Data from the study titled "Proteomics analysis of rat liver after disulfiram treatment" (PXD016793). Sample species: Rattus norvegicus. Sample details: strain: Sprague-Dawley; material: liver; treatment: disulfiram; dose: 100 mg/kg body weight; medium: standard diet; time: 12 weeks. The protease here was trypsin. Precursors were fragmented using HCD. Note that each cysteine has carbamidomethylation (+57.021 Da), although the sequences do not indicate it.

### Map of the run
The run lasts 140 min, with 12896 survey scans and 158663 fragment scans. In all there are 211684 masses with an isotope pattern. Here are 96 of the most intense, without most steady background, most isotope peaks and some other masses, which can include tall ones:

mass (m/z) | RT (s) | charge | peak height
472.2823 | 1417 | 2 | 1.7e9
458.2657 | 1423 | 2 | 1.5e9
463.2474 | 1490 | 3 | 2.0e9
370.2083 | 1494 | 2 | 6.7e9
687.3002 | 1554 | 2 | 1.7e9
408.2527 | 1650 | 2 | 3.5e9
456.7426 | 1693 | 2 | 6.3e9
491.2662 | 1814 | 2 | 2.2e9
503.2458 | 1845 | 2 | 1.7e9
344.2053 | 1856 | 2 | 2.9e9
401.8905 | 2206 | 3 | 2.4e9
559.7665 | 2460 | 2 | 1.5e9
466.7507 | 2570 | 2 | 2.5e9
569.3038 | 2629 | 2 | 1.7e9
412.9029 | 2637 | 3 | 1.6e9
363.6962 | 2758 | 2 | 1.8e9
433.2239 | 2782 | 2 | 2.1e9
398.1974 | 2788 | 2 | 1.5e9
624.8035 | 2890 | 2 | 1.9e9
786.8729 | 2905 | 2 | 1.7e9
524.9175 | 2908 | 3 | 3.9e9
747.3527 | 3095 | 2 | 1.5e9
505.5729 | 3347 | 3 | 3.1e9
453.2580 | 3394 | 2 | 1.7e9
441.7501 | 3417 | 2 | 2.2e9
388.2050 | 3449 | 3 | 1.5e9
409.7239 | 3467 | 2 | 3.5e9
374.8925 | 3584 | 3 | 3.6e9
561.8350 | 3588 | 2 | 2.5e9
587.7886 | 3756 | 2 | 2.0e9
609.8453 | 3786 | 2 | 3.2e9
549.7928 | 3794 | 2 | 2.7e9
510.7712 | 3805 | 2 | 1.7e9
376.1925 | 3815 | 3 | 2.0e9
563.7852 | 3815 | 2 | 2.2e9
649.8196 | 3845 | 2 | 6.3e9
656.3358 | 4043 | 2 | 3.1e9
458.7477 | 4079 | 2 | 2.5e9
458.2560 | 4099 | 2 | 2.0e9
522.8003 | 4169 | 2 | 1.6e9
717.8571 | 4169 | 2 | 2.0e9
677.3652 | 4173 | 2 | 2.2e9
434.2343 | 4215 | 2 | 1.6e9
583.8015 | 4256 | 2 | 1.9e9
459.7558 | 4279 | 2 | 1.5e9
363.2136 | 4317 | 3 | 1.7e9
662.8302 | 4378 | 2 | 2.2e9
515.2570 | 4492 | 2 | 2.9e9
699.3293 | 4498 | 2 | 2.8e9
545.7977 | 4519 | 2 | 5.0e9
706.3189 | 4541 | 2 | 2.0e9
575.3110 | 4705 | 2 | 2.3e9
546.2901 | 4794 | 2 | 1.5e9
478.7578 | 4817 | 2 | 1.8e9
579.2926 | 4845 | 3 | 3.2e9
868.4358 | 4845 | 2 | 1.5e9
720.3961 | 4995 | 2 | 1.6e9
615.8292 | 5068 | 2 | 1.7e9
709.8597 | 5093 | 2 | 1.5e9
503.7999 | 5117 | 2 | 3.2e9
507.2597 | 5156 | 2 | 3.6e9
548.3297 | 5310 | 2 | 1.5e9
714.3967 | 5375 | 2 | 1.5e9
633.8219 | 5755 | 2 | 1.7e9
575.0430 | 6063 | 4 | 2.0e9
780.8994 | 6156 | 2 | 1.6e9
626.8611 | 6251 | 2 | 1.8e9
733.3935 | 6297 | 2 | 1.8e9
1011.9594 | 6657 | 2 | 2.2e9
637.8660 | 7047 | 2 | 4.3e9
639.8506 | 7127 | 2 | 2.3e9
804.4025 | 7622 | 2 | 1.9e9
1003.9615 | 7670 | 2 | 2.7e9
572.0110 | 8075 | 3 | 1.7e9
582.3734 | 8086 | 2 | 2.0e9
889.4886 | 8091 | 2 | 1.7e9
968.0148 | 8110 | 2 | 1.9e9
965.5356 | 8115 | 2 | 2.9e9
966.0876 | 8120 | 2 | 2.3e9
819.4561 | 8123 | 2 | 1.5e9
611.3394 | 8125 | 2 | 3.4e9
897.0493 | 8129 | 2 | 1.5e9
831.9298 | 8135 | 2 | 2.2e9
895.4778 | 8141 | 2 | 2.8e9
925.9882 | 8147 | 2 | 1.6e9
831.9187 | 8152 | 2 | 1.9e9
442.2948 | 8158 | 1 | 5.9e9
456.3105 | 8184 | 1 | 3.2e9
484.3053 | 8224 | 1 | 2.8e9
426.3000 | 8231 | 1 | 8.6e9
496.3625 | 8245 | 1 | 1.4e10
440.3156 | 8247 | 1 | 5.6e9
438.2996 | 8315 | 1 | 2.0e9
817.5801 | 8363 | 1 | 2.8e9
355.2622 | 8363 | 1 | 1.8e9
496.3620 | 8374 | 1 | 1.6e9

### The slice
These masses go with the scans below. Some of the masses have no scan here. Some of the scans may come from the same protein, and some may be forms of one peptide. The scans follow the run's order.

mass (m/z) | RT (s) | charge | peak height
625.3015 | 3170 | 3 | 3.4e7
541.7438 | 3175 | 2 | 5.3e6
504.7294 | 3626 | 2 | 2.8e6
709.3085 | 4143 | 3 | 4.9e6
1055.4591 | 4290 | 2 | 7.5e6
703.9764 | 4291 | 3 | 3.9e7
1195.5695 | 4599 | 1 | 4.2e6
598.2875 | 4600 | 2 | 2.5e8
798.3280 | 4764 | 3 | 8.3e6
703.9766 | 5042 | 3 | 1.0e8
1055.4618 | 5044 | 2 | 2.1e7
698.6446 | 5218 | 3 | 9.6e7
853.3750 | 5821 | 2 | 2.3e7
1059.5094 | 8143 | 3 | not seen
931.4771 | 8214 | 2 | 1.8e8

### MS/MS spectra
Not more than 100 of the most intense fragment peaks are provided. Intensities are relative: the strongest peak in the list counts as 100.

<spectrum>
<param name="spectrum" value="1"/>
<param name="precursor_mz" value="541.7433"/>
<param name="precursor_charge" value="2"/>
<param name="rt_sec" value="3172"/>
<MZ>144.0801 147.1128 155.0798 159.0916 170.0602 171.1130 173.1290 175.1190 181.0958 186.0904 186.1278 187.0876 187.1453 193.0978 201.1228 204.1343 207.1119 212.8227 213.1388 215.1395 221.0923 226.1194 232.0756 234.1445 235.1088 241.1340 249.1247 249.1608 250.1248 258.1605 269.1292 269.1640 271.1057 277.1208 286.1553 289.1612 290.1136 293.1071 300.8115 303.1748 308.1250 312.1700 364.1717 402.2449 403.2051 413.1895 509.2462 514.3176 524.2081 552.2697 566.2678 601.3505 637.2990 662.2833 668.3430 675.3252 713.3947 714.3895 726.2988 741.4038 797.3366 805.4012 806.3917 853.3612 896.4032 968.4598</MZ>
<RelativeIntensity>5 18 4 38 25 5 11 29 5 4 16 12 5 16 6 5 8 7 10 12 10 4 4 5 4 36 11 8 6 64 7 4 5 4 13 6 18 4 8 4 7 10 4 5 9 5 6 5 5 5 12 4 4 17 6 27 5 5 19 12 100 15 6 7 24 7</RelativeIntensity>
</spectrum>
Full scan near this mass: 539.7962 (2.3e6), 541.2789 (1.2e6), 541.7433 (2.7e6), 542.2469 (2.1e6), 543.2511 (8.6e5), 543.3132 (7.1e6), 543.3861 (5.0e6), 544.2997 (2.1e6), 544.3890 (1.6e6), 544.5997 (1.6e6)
Proposed peptide: WVACYNGGR - 0.99
Matched peaks: {"159.0916": "Imm-W", "171.1130": "int VA", "175.1190": "y1", "232.0756": "int AC", "258.1605": "a2", "286.1553": "b2", "289.1612": "y3", "403.2051": "y4", "566.2678": "y5", "726.2988": "y6", "797.3366": "y7", "896.4032": "y8"}

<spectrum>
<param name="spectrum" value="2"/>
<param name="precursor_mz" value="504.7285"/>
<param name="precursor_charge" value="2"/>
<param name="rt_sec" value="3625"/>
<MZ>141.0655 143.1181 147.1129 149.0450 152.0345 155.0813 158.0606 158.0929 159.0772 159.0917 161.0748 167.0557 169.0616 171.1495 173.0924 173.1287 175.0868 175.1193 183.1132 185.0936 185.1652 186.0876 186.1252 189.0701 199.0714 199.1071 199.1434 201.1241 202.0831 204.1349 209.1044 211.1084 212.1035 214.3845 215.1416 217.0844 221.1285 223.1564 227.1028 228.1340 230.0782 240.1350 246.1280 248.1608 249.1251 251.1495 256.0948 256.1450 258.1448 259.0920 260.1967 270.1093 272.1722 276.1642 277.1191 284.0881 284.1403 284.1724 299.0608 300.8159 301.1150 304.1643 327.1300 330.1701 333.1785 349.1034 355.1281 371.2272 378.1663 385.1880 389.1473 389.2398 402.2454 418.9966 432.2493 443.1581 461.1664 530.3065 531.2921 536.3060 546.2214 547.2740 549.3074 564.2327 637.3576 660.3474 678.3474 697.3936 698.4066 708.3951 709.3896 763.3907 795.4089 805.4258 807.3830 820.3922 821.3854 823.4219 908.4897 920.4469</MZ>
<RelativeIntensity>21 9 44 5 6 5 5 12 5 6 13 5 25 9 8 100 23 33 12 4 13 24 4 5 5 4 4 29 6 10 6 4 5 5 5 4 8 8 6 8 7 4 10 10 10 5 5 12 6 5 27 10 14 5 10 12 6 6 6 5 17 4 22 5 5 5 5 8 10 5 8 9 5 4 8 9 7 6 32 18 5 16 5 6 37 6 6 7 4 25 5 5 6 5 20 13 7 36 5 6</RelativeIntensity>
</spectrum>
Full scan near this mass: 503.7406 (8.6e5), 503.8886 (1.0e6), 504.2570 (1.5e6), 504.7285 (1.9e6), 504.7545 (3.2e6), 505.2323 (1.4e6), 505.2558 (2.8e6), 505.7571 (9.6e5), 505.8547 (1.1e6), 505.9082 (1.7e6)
Proposed peptide: GMCIDVEGK - 0.90
Matched peaks: {"147.1129": "y1", "161.0748": "a2", "186.1252": "y2-H2O", "189.0701": "b2", "204.1349": "y2", "333.1785": "y3", "349.1034": "b3", "432.2493": "y4", "547.2740": "y5", "820.3922": "y7"}

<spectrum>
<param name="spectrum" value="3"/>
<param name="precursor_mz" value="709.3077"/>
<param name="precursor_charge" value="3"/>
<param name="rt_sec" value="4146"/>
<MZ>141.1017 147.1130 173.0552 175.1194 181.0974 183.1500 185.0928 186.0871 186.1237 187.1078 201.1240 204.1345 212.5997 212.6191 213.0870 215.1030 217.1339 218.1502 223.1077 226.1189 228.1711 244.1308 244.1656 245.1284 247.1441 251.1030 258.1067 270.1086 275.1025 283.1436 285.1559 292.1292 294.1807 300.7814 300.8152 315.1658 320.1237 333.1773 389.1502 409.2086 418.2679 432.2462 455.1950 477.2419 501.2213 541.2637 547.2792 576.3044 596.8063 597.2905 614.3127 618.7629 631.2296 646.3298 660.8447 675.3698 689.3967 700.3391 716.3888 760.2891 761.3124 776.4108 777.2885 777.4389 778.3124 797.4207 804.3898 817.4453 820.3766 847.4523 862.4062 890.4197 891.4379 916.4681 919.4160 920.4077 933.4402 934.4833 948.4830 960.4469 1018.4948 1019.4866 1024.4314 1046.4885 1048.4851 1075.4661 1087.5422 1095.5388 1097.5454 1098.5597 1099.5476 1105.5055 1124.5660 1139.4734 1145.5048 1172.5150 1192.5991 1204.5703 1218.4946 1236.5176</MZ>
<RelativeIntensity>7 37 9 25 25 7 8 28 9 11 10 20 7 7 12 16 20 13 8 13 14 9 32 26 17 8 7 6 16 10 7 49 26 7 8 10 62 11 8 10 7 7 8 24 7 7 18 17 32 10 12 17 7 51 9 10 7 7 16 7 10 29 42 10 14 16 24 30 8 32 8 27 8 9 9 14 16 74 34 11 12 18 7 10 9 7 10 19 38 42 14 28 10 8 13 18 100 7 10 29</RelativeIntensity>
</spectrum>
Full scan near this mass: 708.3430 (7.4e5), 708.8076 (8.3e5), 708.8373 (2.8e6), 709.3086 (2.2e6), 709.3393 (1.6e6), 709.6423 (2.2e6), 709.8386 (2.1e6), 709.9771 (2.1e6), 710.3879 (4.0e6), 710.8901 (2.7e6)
Relative to scan 2, the neutral mass is about 1117.46 Da heavier. Recurring here: that scan's y1, y2, y3, y4, y5 and y7.
Proposed peptide: M(+15.99)EKDEQIPDGM(+15.99)CIDVEGK - 0.90
Matched peaks: {"147.1130": "y1", "186.1237": "y2-H2O", "187.1078": "y2-NH3", "204.1345": "y2", "213.0870": "b2-CH4SO", "315.1658": "y3-H2O", "333.1773": "y3", "389.1502": "b6++", "432.2462": "y4", "547.2792": "y5", "618.7629": "y11++", "631.2296": "b5-H2O", "760.2891": "b6-NH3", "820.3766": "y7", "960.4469": "y9-CH4SO", "1024.4314": "y9", "1139.4734": "y10", "1218.4946": "y11-H2O", "1236.5176": "y11"}
Probable co-eluting peptide: DGFYSATQETVAK (2+, m/z 708.84): b2 173.0552, y2 218.1502, b3 320.1237, y4 418.2679, y6 675.3698, y7 776.4108, y8 847.4523, y9 934.4833, y10 1097.5454

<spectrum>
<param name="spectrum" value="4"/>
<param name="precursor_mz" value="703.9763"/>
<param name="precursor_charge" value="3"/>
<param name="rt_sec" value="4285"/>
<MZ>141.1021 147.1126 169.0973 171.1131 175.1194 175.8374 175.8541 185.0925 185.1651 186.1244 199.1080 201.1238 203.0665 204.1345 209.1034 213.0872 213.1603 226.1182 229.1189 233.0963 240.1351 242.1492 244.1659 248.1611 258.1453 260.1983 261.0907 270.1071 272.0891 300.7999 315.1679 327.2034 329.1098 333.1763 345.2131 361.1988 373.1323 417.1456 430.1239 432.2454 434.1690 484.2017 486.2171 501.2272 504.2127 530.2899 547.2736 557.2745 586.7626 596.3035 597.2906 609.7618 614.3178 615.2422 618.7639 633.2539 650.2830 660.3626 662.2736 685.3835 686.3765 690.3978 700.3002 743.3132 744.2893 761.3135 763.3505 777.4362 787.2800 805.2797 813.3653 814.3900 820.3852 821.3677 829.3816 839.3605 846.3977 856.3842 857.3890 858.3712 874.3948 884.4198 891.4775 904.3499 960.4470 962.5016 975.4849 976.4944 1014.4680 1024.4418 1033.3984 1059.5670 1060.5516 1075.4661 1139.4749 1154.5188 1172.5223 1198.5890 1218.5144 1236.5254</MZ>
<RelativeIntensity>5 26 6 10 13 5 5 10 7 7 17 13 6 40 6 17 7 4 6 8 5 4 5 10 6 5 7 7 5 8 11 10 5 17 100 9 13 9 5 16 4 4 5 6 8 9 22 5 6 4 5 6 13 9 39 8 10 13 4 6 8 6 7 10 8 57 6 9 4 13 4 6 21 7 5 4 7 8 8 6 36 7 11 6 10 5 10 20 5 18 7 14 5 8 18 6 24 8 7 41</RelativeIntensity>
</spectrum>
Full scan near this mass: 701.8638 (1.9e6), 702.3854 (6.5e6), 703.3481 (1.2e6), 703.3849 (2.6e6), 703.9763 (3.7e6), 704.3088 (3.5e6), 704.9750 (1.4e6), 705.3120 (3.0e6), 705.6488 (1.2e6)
Compared with scan 3, the neutral mass is about 15.99 Da lighter. Shared peaks include that scan's y3, y4, y5, y7, y9, y10, y11 and y11++.
Proposed peptide: MEKDEQIPDGM(+15.99)CIDVEGK - 0.99
Matched peaks: {"147.1126": "y1", "185.0925": "int PD-CO", "186.1244": "y2-H2O", "201.1238": "int ID-CO", "204.1345": "y2", "213.0872": "int PD", "229.1189": "int ID", "233.0963": "a2", "240.1351": "int EK-H2O", "242.1492": "int QI", "258.1453": "int EK", "261.0907": "b2", "270.1071": "int PDG", "315.1679": "y3-H2O", "333.1763": "y3", "373.1323": "int DEQ", "417.1456": "int PDGM(+15.99)", "432.2454": "y4", "486.2171": "int DEQI", "501.2272": "int KDEQ", "504.2127": "b4", "547.2736": "y5", "586.7626": "y11-CH4SO++", "609.7618": "y11-H2O++", "615.2422": "b5-H2O", "618.7639": "y11++", "633.2539": "b5", "660.3626": "y6", "744.2893": "b6-NH3", "761.3135": "b6", "820.3852": "y7", "846.3977": "a7", "856.3842": "b7-H2O", "857.3890": "b7-H2O 13C", "874.3948": "b7", "960.4470": "y9-CH4SO", "1024.4418": "y9", "1075.4661": "y10-CH4SO", "1139.4749": "y10", "1172.5223": "y11-CH4SO", "1218.5144": "y11-H2O", "1236.5254": "y11"}

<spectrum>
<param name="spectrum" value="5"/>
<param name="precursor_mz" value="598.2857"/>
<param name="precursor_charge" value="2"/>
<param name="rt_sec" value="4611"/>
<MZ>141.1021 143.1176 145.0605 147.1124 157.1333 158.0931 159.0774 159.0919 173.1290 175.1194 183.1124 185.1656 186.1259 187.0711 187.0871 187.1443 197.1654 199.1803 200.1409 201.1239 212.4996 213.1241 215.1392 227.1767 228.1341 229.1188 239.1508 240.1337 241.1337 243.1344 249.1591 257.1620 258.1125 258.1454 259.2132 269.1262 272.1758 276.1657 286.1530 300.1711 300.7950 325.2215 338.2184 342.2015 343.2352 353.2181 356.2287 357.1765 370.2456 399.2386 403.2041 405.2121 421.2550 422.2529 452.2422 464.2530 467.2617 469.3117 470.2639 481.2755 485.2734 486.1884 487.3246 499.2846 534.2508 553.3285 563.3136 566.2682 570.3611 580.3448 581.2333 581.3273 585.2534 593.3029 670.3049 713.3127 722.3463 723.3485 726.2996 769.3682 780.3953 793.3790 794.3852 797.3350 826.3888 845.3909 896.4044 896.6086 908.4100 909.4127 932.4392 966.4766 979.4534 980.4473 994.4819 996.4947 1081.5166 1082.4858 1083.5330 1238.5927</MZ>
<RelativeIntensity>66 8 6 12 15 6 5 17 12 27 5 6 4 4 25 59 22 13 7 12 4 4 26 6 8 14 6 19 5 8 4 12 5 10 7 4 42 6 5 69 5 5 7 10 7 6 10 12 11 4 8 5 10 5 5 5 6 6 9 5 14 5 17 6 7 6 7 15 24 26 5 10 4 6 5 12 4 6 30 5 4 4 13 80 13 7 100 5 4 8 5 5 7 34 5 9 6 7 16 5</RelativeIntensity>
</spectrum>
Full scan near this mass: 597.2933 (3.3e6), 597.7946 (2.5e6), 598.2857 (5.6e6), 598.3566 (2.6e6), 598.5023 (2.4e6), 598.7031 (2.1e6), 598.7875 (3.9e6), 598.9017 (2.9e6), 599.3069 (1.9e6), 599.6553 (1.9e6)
Compared with scan 1, the neutral mass is about 113.08 Da heavier. The peaks in common include scan 1's y1, y4, y5, y6, y7 and y8. Moved by the same mass: that scan's b2 to 399.2386 (b3 here).
Proposed peptide: LWVACYNGGR - 0.99
Matched peaks: {"158.0931": "y1-NH3", "159.0919": "Imm-W", "175.1194": "y1", "272.1758": "a2", "300.1711": "b2", "399.2386": "b3", "403.2041": "y4", "566.2682": "y5", "726.2996": "y6", "793.3790": "b6", "797.3350": "y7", "896.4044": "y8", "1082.4858": "y9"}

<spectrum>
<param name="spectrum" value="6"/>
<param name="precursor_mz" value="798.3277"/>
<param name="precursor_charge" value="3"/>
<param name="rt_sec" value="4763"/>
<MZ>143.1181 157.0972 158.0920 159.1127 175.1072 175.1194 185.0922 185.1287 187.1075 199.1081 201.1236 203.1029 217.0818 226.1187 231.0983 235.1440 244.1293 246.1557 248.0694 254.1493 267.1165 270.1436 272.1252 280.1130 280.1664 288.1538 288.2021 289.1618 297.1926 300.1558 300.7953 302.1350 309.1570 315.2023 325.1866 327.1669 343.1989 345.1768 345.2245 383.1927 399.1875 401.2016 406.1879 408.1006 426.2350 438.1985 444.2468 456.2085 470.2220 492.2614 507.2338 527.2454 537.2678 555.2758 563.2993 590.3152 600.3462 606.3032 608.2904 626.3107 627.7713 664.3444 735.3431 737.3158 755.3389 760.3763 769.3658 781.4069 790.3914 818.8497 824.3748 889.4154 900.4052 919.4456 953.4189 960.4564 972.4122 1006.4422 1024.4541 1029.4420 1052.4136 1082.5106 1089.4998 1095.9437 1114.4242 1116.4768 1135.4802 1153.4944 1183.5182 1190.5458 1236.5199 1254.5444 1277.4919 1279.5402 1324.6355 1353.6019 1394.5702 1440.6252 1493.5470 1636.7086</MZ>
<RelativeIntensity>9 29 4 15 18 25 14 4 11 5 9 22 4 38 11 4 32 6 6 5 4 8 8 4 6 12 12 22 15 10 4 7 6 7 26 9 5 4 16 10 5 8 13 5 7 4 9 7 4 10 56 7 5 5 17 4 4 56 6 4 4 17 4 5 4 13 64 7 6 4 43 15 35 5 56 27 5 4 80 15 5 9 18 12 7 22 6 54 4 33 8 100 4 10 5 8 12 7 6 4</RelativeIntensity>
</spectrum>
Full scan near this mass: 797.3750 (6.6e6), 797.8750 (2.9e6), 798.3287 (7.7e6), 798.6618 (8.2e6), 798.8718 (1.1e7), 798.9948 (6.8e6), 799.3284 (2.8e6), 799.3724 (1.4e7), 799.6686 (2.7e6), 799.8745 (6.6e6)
Proposed peptide: TTSCCFGGKDYSEMYVTCAR - 0.99
Matched peaks: {"158.0920": "y1-NH3", "175.1072": "a2", "175.1194": "y1", "185.0922": "b2-H2O", "203.1029": "b2", "246.1557": "y2", "272.1252": "b3-H2O", "406.1879": "y3", "408.1006": "int SCC", "507.2338": "y4", "606.3032": "y5", "769.3658": "y6", "818.8497": "y14++", "900.4052": "y7", "972.4122": "y16++", "1029.4420": "y8", "1052.4136": "y17++", "1095.9437": "y18++", "1114.4242": "b10", "1116.4768": "y9", "1277.4919": "b11", "1279.5402": "y10", "1394.5702": "y11", "1493.5470": "b13", "1636.7086": "y14"}
Probable co-eluting peptide: GVSVTEAECTAM(+15.99)GLR (2+, m/z 798.87): b2 157.0972, b3 244.1293, y2 288.2021, b4 343.1989, y3 345.2245, b5 444.2468, y4 492.2614, y5 563.2993, y6 664.3444, y7 824.3748, y8 953.4189, y9 1024.4541, y10 1153.4944, y11 1254.5444

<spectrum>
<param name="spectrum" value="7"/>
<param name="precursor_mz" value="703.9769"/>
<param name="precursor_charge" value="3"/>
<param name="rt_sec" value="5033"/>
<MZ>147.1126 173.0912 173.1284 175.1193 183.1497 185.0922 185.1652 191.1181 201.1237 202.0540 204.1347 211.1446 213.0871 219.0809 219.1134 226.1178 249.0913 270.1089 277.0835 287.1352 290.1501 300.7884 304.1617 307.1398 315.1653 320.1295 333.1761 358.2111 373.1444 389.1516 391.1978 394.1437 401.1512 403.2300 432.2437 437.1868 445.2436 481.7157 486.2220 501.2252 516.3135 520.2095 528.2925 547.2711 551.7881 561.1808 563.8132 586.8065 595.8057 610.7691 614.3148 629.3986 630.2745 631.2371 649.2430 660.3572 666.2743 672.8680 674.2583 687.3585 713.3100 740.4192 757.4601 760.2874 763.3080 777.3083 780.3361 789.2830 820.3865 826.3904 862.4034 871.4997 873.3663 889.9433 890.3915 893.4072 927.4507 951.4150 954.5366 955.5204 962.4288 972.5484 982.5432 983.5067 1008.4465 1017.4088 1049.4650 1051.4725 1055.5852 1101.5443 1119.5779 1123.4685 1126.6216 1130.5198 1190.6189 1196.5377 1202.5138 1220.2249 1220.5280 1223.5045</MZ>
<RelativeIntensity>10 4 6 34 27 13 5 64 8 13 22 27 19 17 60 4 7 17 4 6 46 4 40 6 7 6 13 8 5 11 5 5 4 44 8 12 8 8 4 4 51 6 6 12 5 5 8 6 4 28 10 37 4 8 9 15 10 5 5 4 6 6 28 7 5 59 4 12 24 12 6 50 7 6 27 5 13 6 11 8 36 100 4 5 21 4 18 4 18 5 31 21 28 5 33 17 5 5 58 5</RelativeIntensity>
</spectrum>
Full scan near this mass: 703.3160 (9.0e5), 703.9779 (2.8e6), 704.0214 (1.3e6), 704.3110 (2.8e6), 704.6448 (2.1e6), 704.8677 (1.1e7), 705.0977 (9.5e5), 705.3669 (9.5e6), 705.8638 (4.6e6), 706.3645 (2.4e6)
Same precursor as scan 4, but 12 min later. A modification may sit on another residue here, which would move the fragments between the two sites. The peaks in common include that scan's y1, y2, y3, y4, y5, y6 and y7.
Proposed peptide: M(+15.99)EKDEQIPDGMCIDVEGK - 0.99
Matched peaks: {"147.1126": "y1", "204.1347": "y2", "213.0871": "b2-CH4SO", "249.0913": "a2", "270.1089": "int PDG", "277.0835": "b2", "315.1653": "y3-H2O", "333.1761": "y3", "389.1516": "b6++", "401.1512": "int PDGM", "432.2437": "y4", "437.1868": "b7-NH3++", "486.2220": "int DEQI", "520.2095": "b4", "547.2711": "y5", "561.1808": "int PDGMC", "610.7691": "y11++", "631.2371": "b5-H2O", "649.2430": "b5", "660.3572": "y6", "674.2583": "int PDGMCI", "713.3100": "b6-CH4SO", "760.2874": "b6-NH3", "777.3083": "b6", "820.3865": "y7", "826.3904": "b7-CH4SO", "873.3663": "b7-NH3", "890.3915": "b7", "951.4150": "y8", "1008.4465": "y9", "1123.4685": "y10", "1202.5138": "y11-H2O", "1220.5280": "y11"}
Probable co-eluting peptide: AFAM(+15.99)TNQILVER (2+, m/z 704.87): y1 175.1193, b2 219.1134, b3 290.1501, y2 304.1617, y3 403.2300, y4 516.3135, y5 629.3986, y6 757.4601, b7 780.3361, y7 871.4997, y8 972.5484, y9 1119.5779, y10 1190.6189

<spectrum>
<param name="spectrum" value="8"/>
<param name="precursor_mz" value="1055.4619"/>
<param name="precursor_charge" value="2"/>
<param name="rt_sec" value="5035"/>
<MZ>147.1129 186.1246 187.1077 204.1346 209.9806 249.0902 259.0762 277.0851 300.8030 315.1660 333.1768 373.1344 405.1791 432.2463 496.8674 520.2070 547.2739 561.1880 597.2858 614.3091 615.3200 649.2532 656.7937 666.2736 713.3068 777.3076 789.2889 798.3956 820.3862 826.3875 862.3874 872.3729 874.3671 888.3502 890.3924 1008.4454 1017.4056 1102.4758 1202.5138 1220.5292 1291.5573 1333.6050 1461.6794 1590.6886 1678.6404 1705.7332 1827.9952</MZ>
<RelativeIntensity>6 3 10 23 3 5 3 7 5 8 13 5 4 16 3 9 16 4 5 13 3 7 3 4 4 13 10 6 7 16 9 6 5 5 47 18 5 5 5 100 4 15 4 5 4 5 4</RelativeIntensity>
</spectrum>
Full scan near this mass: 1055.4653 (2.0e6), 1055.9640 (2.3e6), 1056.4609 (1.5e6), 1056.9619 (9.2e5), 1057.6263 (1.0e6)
The same neutral mass as scan 7, at another charge and at about the same time. Recurring here: that scan's y1, y2, y3, y4, y5, y7, y9 and y11.
Proposed peptide: M(+15.99)EKDEQIPDGMCIDVEGK - 0.99
Matched peaks: {"147.1129": "y1", "186.1246": "y2-H2O", "187.1077": "y2-NH3", "204.1346": "y2", "249.0902": "a2", "259.0762": "b2-H2O", "277.0851": "b2", "315.1660": "y3-H2O", "333.1768": "y3", "373.1344": "int DEQ", "405.1791": "b3", "432.2463": "y4", "520.2070": "b4", "547.2739": "y5", "649.2532": "b5", "713.3068": "b6-CH4SO", "777.3076": "b6", "820.3862": "y7", "872.3729": "b7-H2O", "890.3924": "b7", "1008.4454": "y9", "1102.4758": "b9", "1202.5138": "y11-H2O", "1220.5292": "y11", "1333.6050": "y12", "1461.6794": "y13", "1590.6886": "y14", "1705.7332": "y15"}

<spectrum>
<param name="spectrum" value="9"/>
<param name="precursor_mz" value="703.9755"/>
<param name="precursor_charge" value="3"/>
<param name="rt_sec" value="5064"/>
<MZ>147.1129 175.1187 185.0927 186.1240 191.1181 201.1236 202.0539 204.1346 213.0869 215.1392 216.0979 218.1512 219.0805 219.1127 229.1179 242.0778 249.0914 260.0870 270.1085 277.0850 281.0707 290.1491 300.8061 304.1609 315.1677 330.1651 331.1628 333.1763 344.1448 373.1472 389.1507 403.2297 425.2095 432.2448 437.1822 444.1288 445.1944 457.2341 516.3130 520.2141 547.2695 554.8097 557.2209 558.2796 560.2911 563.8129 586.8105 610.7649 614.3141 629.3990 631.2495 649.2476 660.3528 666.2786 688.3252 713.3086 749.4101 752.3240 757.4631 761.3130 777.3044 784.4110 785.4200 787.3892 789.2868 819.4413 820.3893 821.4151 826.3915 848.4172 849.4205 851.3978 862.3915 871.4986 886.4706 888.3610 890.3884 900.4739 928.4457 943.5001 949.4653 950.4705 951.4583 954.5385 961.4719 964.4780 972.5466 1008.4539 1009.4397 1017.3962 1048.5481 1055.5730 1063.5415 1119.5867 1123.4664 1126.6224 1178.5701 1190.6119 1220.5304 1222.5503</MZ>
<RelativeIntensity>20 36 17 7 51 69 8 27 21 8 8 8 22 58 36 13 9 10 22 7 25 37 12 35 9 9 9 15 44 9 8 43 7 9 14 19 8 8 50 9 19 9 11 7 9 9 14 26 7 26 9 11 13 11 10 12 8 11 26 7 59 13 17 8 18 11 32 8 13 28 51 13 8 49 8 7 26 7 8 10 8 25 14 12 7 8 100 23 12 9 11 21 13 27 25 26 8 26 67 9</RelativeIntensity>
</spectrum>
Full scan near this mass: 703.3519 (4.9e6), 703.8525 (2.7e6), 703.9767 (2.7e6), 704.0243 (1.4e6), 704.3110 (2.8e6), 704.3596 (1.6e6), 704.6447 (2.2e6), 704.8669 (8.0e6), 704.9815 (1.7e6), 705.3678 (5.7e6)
Same precursor as scan 4, but 13 min later. A modification may sit on another residue here, which would move the fragments between the two sites. Shared peaks include that scan's y1, y2, y3, y4, y5, y6 and y7.
Proposed peptide: M(+15.99)EKDEQIPDGMCIDVEGK - 0.99
Matched peaks: {"147.1129": "y1", "186.1240": "y2-H2O", "204.1346": "y2", "213.0869": "b2-CH4SO", "249.0914": "a2", "270.1085": "int PDG", "277.0850": "b2", "315.1677": "y3-H2O", "333.1763": "y3", "344.1448": "int DVE", "389.1507": "b6++", "432.2448": "y4", "437.1822": "b7-NH3++", "520.2141": "b4", "547.2695": "y5", "610.7649": "y11++", "631.2495": "b5-H2O", "649.2476": "b5", "660.3528": "y6", "713.3086": "b6-CH4SO", "777.3044": "b6", "820.3893": "y7", "826.3915": "b7-CH4SO", "862.3915": "a7", "890.3884": "b7", "1008.4539": "y9", "1123.4664": "y10", "1220.5304": "y11"}
Probable co-eluting peptide: AFAM(+15.99)TNQILVER (2+, m/z 704.87): y1 175.1187, b2 219.1127, b3 290.1491, y2 304.1609, y3 403.2297, y4 516.3130, y5 629.3990, y7 871.4986, y8 972.5466, y9 1119.5867, y10 1190.6119

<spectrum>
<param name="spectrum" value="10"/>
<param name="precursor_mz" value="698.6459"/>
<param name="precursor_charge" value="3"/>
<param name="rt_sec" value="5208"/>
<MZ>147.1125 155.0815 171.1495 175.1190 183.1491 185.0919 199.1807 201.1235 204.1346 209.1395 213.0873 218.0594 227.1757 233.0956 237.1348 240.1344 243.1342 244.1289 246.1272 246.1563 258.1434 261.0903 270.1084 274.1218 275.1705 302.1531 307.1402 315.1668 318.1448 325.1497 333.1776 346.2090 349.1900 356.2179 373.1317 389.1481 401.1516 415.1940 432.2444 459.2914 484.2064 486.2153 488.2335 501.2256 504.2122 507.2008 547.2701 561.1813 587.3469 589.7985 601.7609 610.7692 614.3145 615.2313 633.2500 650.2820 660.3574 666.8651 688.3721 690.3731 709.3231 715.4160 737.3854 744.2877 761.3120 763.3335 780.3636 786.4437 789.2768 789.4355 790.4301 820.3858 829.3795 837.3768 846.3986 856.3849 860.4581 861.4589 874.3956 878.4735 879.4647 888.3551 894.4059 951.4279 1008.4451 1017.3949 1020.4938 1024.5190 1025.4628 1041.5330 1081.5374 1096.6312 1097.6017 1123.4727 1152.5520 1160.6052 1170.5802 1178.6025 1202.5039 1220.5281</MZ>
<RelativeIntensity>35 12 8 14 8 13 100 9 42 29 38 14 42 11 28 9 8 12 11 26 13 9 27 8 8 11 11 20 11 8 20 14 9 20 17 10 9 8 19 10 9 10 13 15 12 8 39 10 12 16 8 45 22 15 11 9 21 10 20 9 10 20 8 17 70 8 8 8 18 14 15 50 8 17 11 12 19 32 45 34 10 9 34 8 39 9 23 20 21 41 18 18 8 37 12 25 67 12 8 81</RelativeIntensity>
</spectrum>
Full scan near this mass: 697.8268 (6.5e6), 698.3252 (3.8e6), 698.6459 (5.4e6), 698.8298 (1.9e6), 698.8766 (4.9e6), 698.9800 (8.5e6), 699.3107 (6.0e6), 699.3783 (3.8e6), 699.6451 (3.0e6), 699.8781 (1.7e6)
Relative to scan 9, this peptide measures about 15.99 Da lighter. The peaks in common include that scan's y4, y5, y6, y7, y9, y10, y11 and y11++. Moved by the same mass: scan 9's b2 to 261.0903, b5 to 633.2500, b6 to 761.3120, b7 to 874.3956.
Proposed peptide: MEKDEQIPDGMCIDVEGK - 0.99
Matched peaks: {"147.1125": "y1", "204.1346": "y2", "233.0956": "a2", "261.0903": "b2", "270.1084": "int PDG", "315.1668": "y3-H2O", "333.1776": "y3", "373.1317": "int DEQ", "389.1481": "int CID", "401.1516": "int PDGM", "432.2444": "y4", "486.2153": "int DEQI", "504.2122": "b4", "547.2701": "y5", "561.1813": "int PDGMC", "601.7609": "y11-H2O++", "610.7692": "y11++", "633.2500": "b5", "660.3574": "y6", "744.2877": "b6-NH3", "761.3120": "b6", "820.3858": "y7", "846.3986": "a7", "856.3849": "b7-H2O", "874.3956": "b7", "951.4279": "y8", "1008.4451": "y9", "1123.4727": "y10", "1220.5281": "y11"}

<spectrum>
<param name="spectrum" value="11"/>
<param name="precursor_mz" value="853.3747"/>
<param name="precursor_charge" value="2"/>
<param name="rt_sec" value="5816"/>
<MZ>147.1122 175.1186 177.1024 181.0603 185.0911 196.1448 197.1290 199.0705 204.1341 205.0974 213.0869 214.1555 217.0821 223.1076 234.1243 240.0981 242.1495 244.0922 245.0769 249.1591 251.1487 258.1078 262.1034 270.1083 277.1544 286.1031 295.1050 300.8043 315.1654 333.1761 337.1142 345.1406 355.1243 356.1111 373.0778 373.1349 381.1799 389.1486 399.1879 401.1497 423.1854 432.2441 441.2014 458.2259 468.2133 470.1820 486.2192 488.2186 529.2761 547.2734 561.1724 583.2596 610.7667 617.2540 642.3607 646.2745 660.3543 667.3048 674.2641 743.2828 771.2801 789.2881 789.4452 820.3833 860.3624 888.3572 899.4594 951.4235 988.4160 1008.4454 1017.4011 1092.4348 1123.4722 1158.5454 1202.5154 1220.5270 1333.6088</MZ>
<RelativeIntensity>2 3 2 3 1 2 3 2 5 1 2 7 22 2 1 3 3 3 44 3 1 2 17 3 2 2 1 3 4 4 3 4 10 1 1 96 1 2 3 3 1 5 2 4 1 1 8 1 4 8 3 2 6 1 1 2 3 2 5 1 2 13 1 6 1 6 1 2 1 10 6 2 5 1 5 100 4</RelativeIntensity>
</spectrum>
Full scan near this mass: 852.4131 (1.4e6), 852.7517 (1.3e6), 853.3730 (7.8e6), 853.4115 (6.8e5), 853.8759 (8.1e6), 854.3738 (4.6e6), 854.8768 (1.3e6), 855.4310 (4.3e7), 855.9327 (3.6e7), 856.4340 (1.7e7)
Relative to scan 10, this peptide measures about 388.18 Da lighter. The peaks in common include scan 10's y5, y6, y7, y8, y9, y10, y11 and y11++. Moved by the same mass: scan 10's b5 to 245.0769 (b2 here), b6 to 373.1349 (b3 here), b7 to 486.2192 (b4 here).
Proposed peptide: DEQIPDGMCIDVEGK - 0.99
Matched peaks: {"147.1122": "y1", "185.0911": "int PD-CO", "204.1341": "y2", "213.0869": "int PD", "214.1555": "int QI-CO", "217.0821": "a2", "240.0981": "int EQ-H2O", "242.1495": "int QI", "245.0769": "b2", "258.1078": "int EQ", "270.1083": "int PDG", "315.1654": "y3-H2O", "333.1761": "y3", "345.1406": "a3", "355.1243": "b3-H2O", "356.1111": "b3-NH3", "373.1349": "b3", "389.1486": "int CID", "401.1497": "int PDGM", "432.2441": "y4", "458.2259": "a4", "486.2192": "b4", "488.2186": "int CIDV", "547.2734": "y5", "610.7667": "y11++", "660.3543": "y6", "667.3048": "y12++", "674.2641": "int PDGMCI", "820.3833": "y7", "951.4235": "y8", "1008.4454": "y9", "1123.4722": "y10", "1202.5154": "y11-H2O", "1220.5270": "y11", "1333.6088": "y12"}

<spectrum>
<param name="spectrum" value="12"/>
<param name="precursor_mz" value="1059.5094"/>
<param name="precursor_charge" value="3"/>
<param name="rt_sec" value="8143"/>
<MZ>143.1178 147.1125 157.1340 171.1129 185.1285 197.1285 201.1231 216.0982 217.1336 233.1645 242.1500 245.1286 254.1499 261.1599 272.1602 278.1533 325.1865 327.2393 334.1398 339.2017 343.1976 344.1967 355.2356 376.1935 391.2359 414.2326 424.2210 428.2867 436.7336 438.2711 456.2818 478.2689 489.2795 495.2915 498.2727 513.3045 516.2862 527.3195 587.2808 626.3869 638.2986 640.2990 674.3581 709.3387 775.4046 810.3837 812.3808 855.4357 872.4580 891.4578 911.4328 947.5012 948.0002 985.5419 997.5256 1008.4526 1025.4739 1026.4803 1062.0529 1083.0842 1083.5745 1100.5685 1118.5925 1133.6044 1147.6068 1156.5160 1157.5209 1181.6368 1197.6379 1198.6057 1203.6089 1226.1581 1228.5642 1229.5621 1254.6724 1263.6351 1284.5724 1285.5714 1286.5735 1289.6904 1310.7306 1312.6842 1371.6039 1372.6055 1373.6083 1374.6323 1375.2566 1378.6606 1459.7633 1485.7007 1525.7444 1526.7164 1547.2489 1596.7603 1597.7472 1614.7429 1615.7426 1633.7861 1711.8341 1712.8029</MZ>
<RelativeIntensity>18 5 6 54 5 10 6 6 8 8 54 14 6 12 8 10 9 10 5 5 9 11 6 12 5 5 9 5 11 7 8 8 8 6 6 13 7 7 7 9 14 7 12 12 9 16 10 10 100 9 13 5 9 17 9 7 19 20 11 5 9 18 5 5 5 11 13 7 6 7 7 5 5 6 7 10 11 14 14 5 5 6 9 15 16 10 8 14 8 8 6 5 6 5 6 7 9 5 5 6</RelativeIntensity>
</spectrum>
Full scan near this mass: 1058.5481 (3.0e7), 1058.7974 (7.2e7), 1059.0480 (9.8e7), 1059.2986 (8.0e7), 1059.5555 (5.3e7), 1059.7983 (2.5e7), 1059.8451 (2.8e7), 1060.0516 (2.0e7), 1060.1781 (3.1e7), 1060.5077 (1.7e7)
Proposed peptide: IFYYIDSLSYTVDAFDYDLPTGQISNR - 0.99
Matched peaks: {"233.1645": "a2", "261.1599": "b2", "334.1398": "int DAF", "376.1935": "y3", "424.2210": "b3", "436.7336": "y8++", "489.2795": "y4", "587.2808": "b4", "674.3581": "y6", "775.4046": "y7", "855.4357": "y8-NH3", "872.4580": "y8", "985.5419": "y9", "1100.5685": "y10", "1263.6351": "y11", "1378.6606": "y12", "1596.7603": "y14", "1633.7861": "b14-H2O"}

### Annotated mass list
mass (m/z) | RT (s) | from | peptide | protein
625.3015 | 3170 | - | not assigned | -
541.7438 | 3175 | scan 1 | WVACYNGGR | Rgn
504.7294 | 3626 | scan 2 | GMCIDVEGK | Rgn
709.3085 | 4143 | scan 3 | M(+15.99)EKDEQIPDGM(+15.99)CIDVEGK | Rgn
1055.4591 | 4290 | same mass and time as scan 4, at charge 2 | MEKDEQIPDGM(+15.99)CIDVEGK | Rgn
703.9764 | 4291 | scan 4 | MEKDEQIPDGM(+15.99)CIDVEGK | Rgn
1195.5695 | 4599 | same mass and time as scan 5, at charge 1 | LWVACYNGGR | Rgn
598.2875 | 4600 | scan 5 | LWVACYNGGR | Rgn
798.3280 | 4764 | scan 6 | TTSCCFGGKDYSEMYVTCAR | Rgn
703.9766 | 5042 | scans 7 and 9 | M(+15.99)EKDEQIPDGMCIDVEGK | Rgn
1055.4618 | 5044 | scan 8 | M(+15.99)EKDEQIPDGMCIDVEGK | Rgn
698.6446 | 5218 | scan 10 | MEKDEQIPDGMCIDVEGK | Rgn
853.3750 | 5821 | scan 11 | DEQIPDGMCIDVEGK | Rgn
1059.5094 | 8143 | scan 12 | IFYYIDSLSYTVDAFDYDLPTGQISNR | Rgn
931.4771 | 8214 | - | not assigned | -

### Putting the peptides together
- Scans 1, 2, 3, 4, 5, 6, 7, 8, 9, 10, 11 and 12: 7 peptides of Regucalcin (Rgn, Q03336). These scans cover residues 164-190, 196-223 and 245-264 of its 299 residues.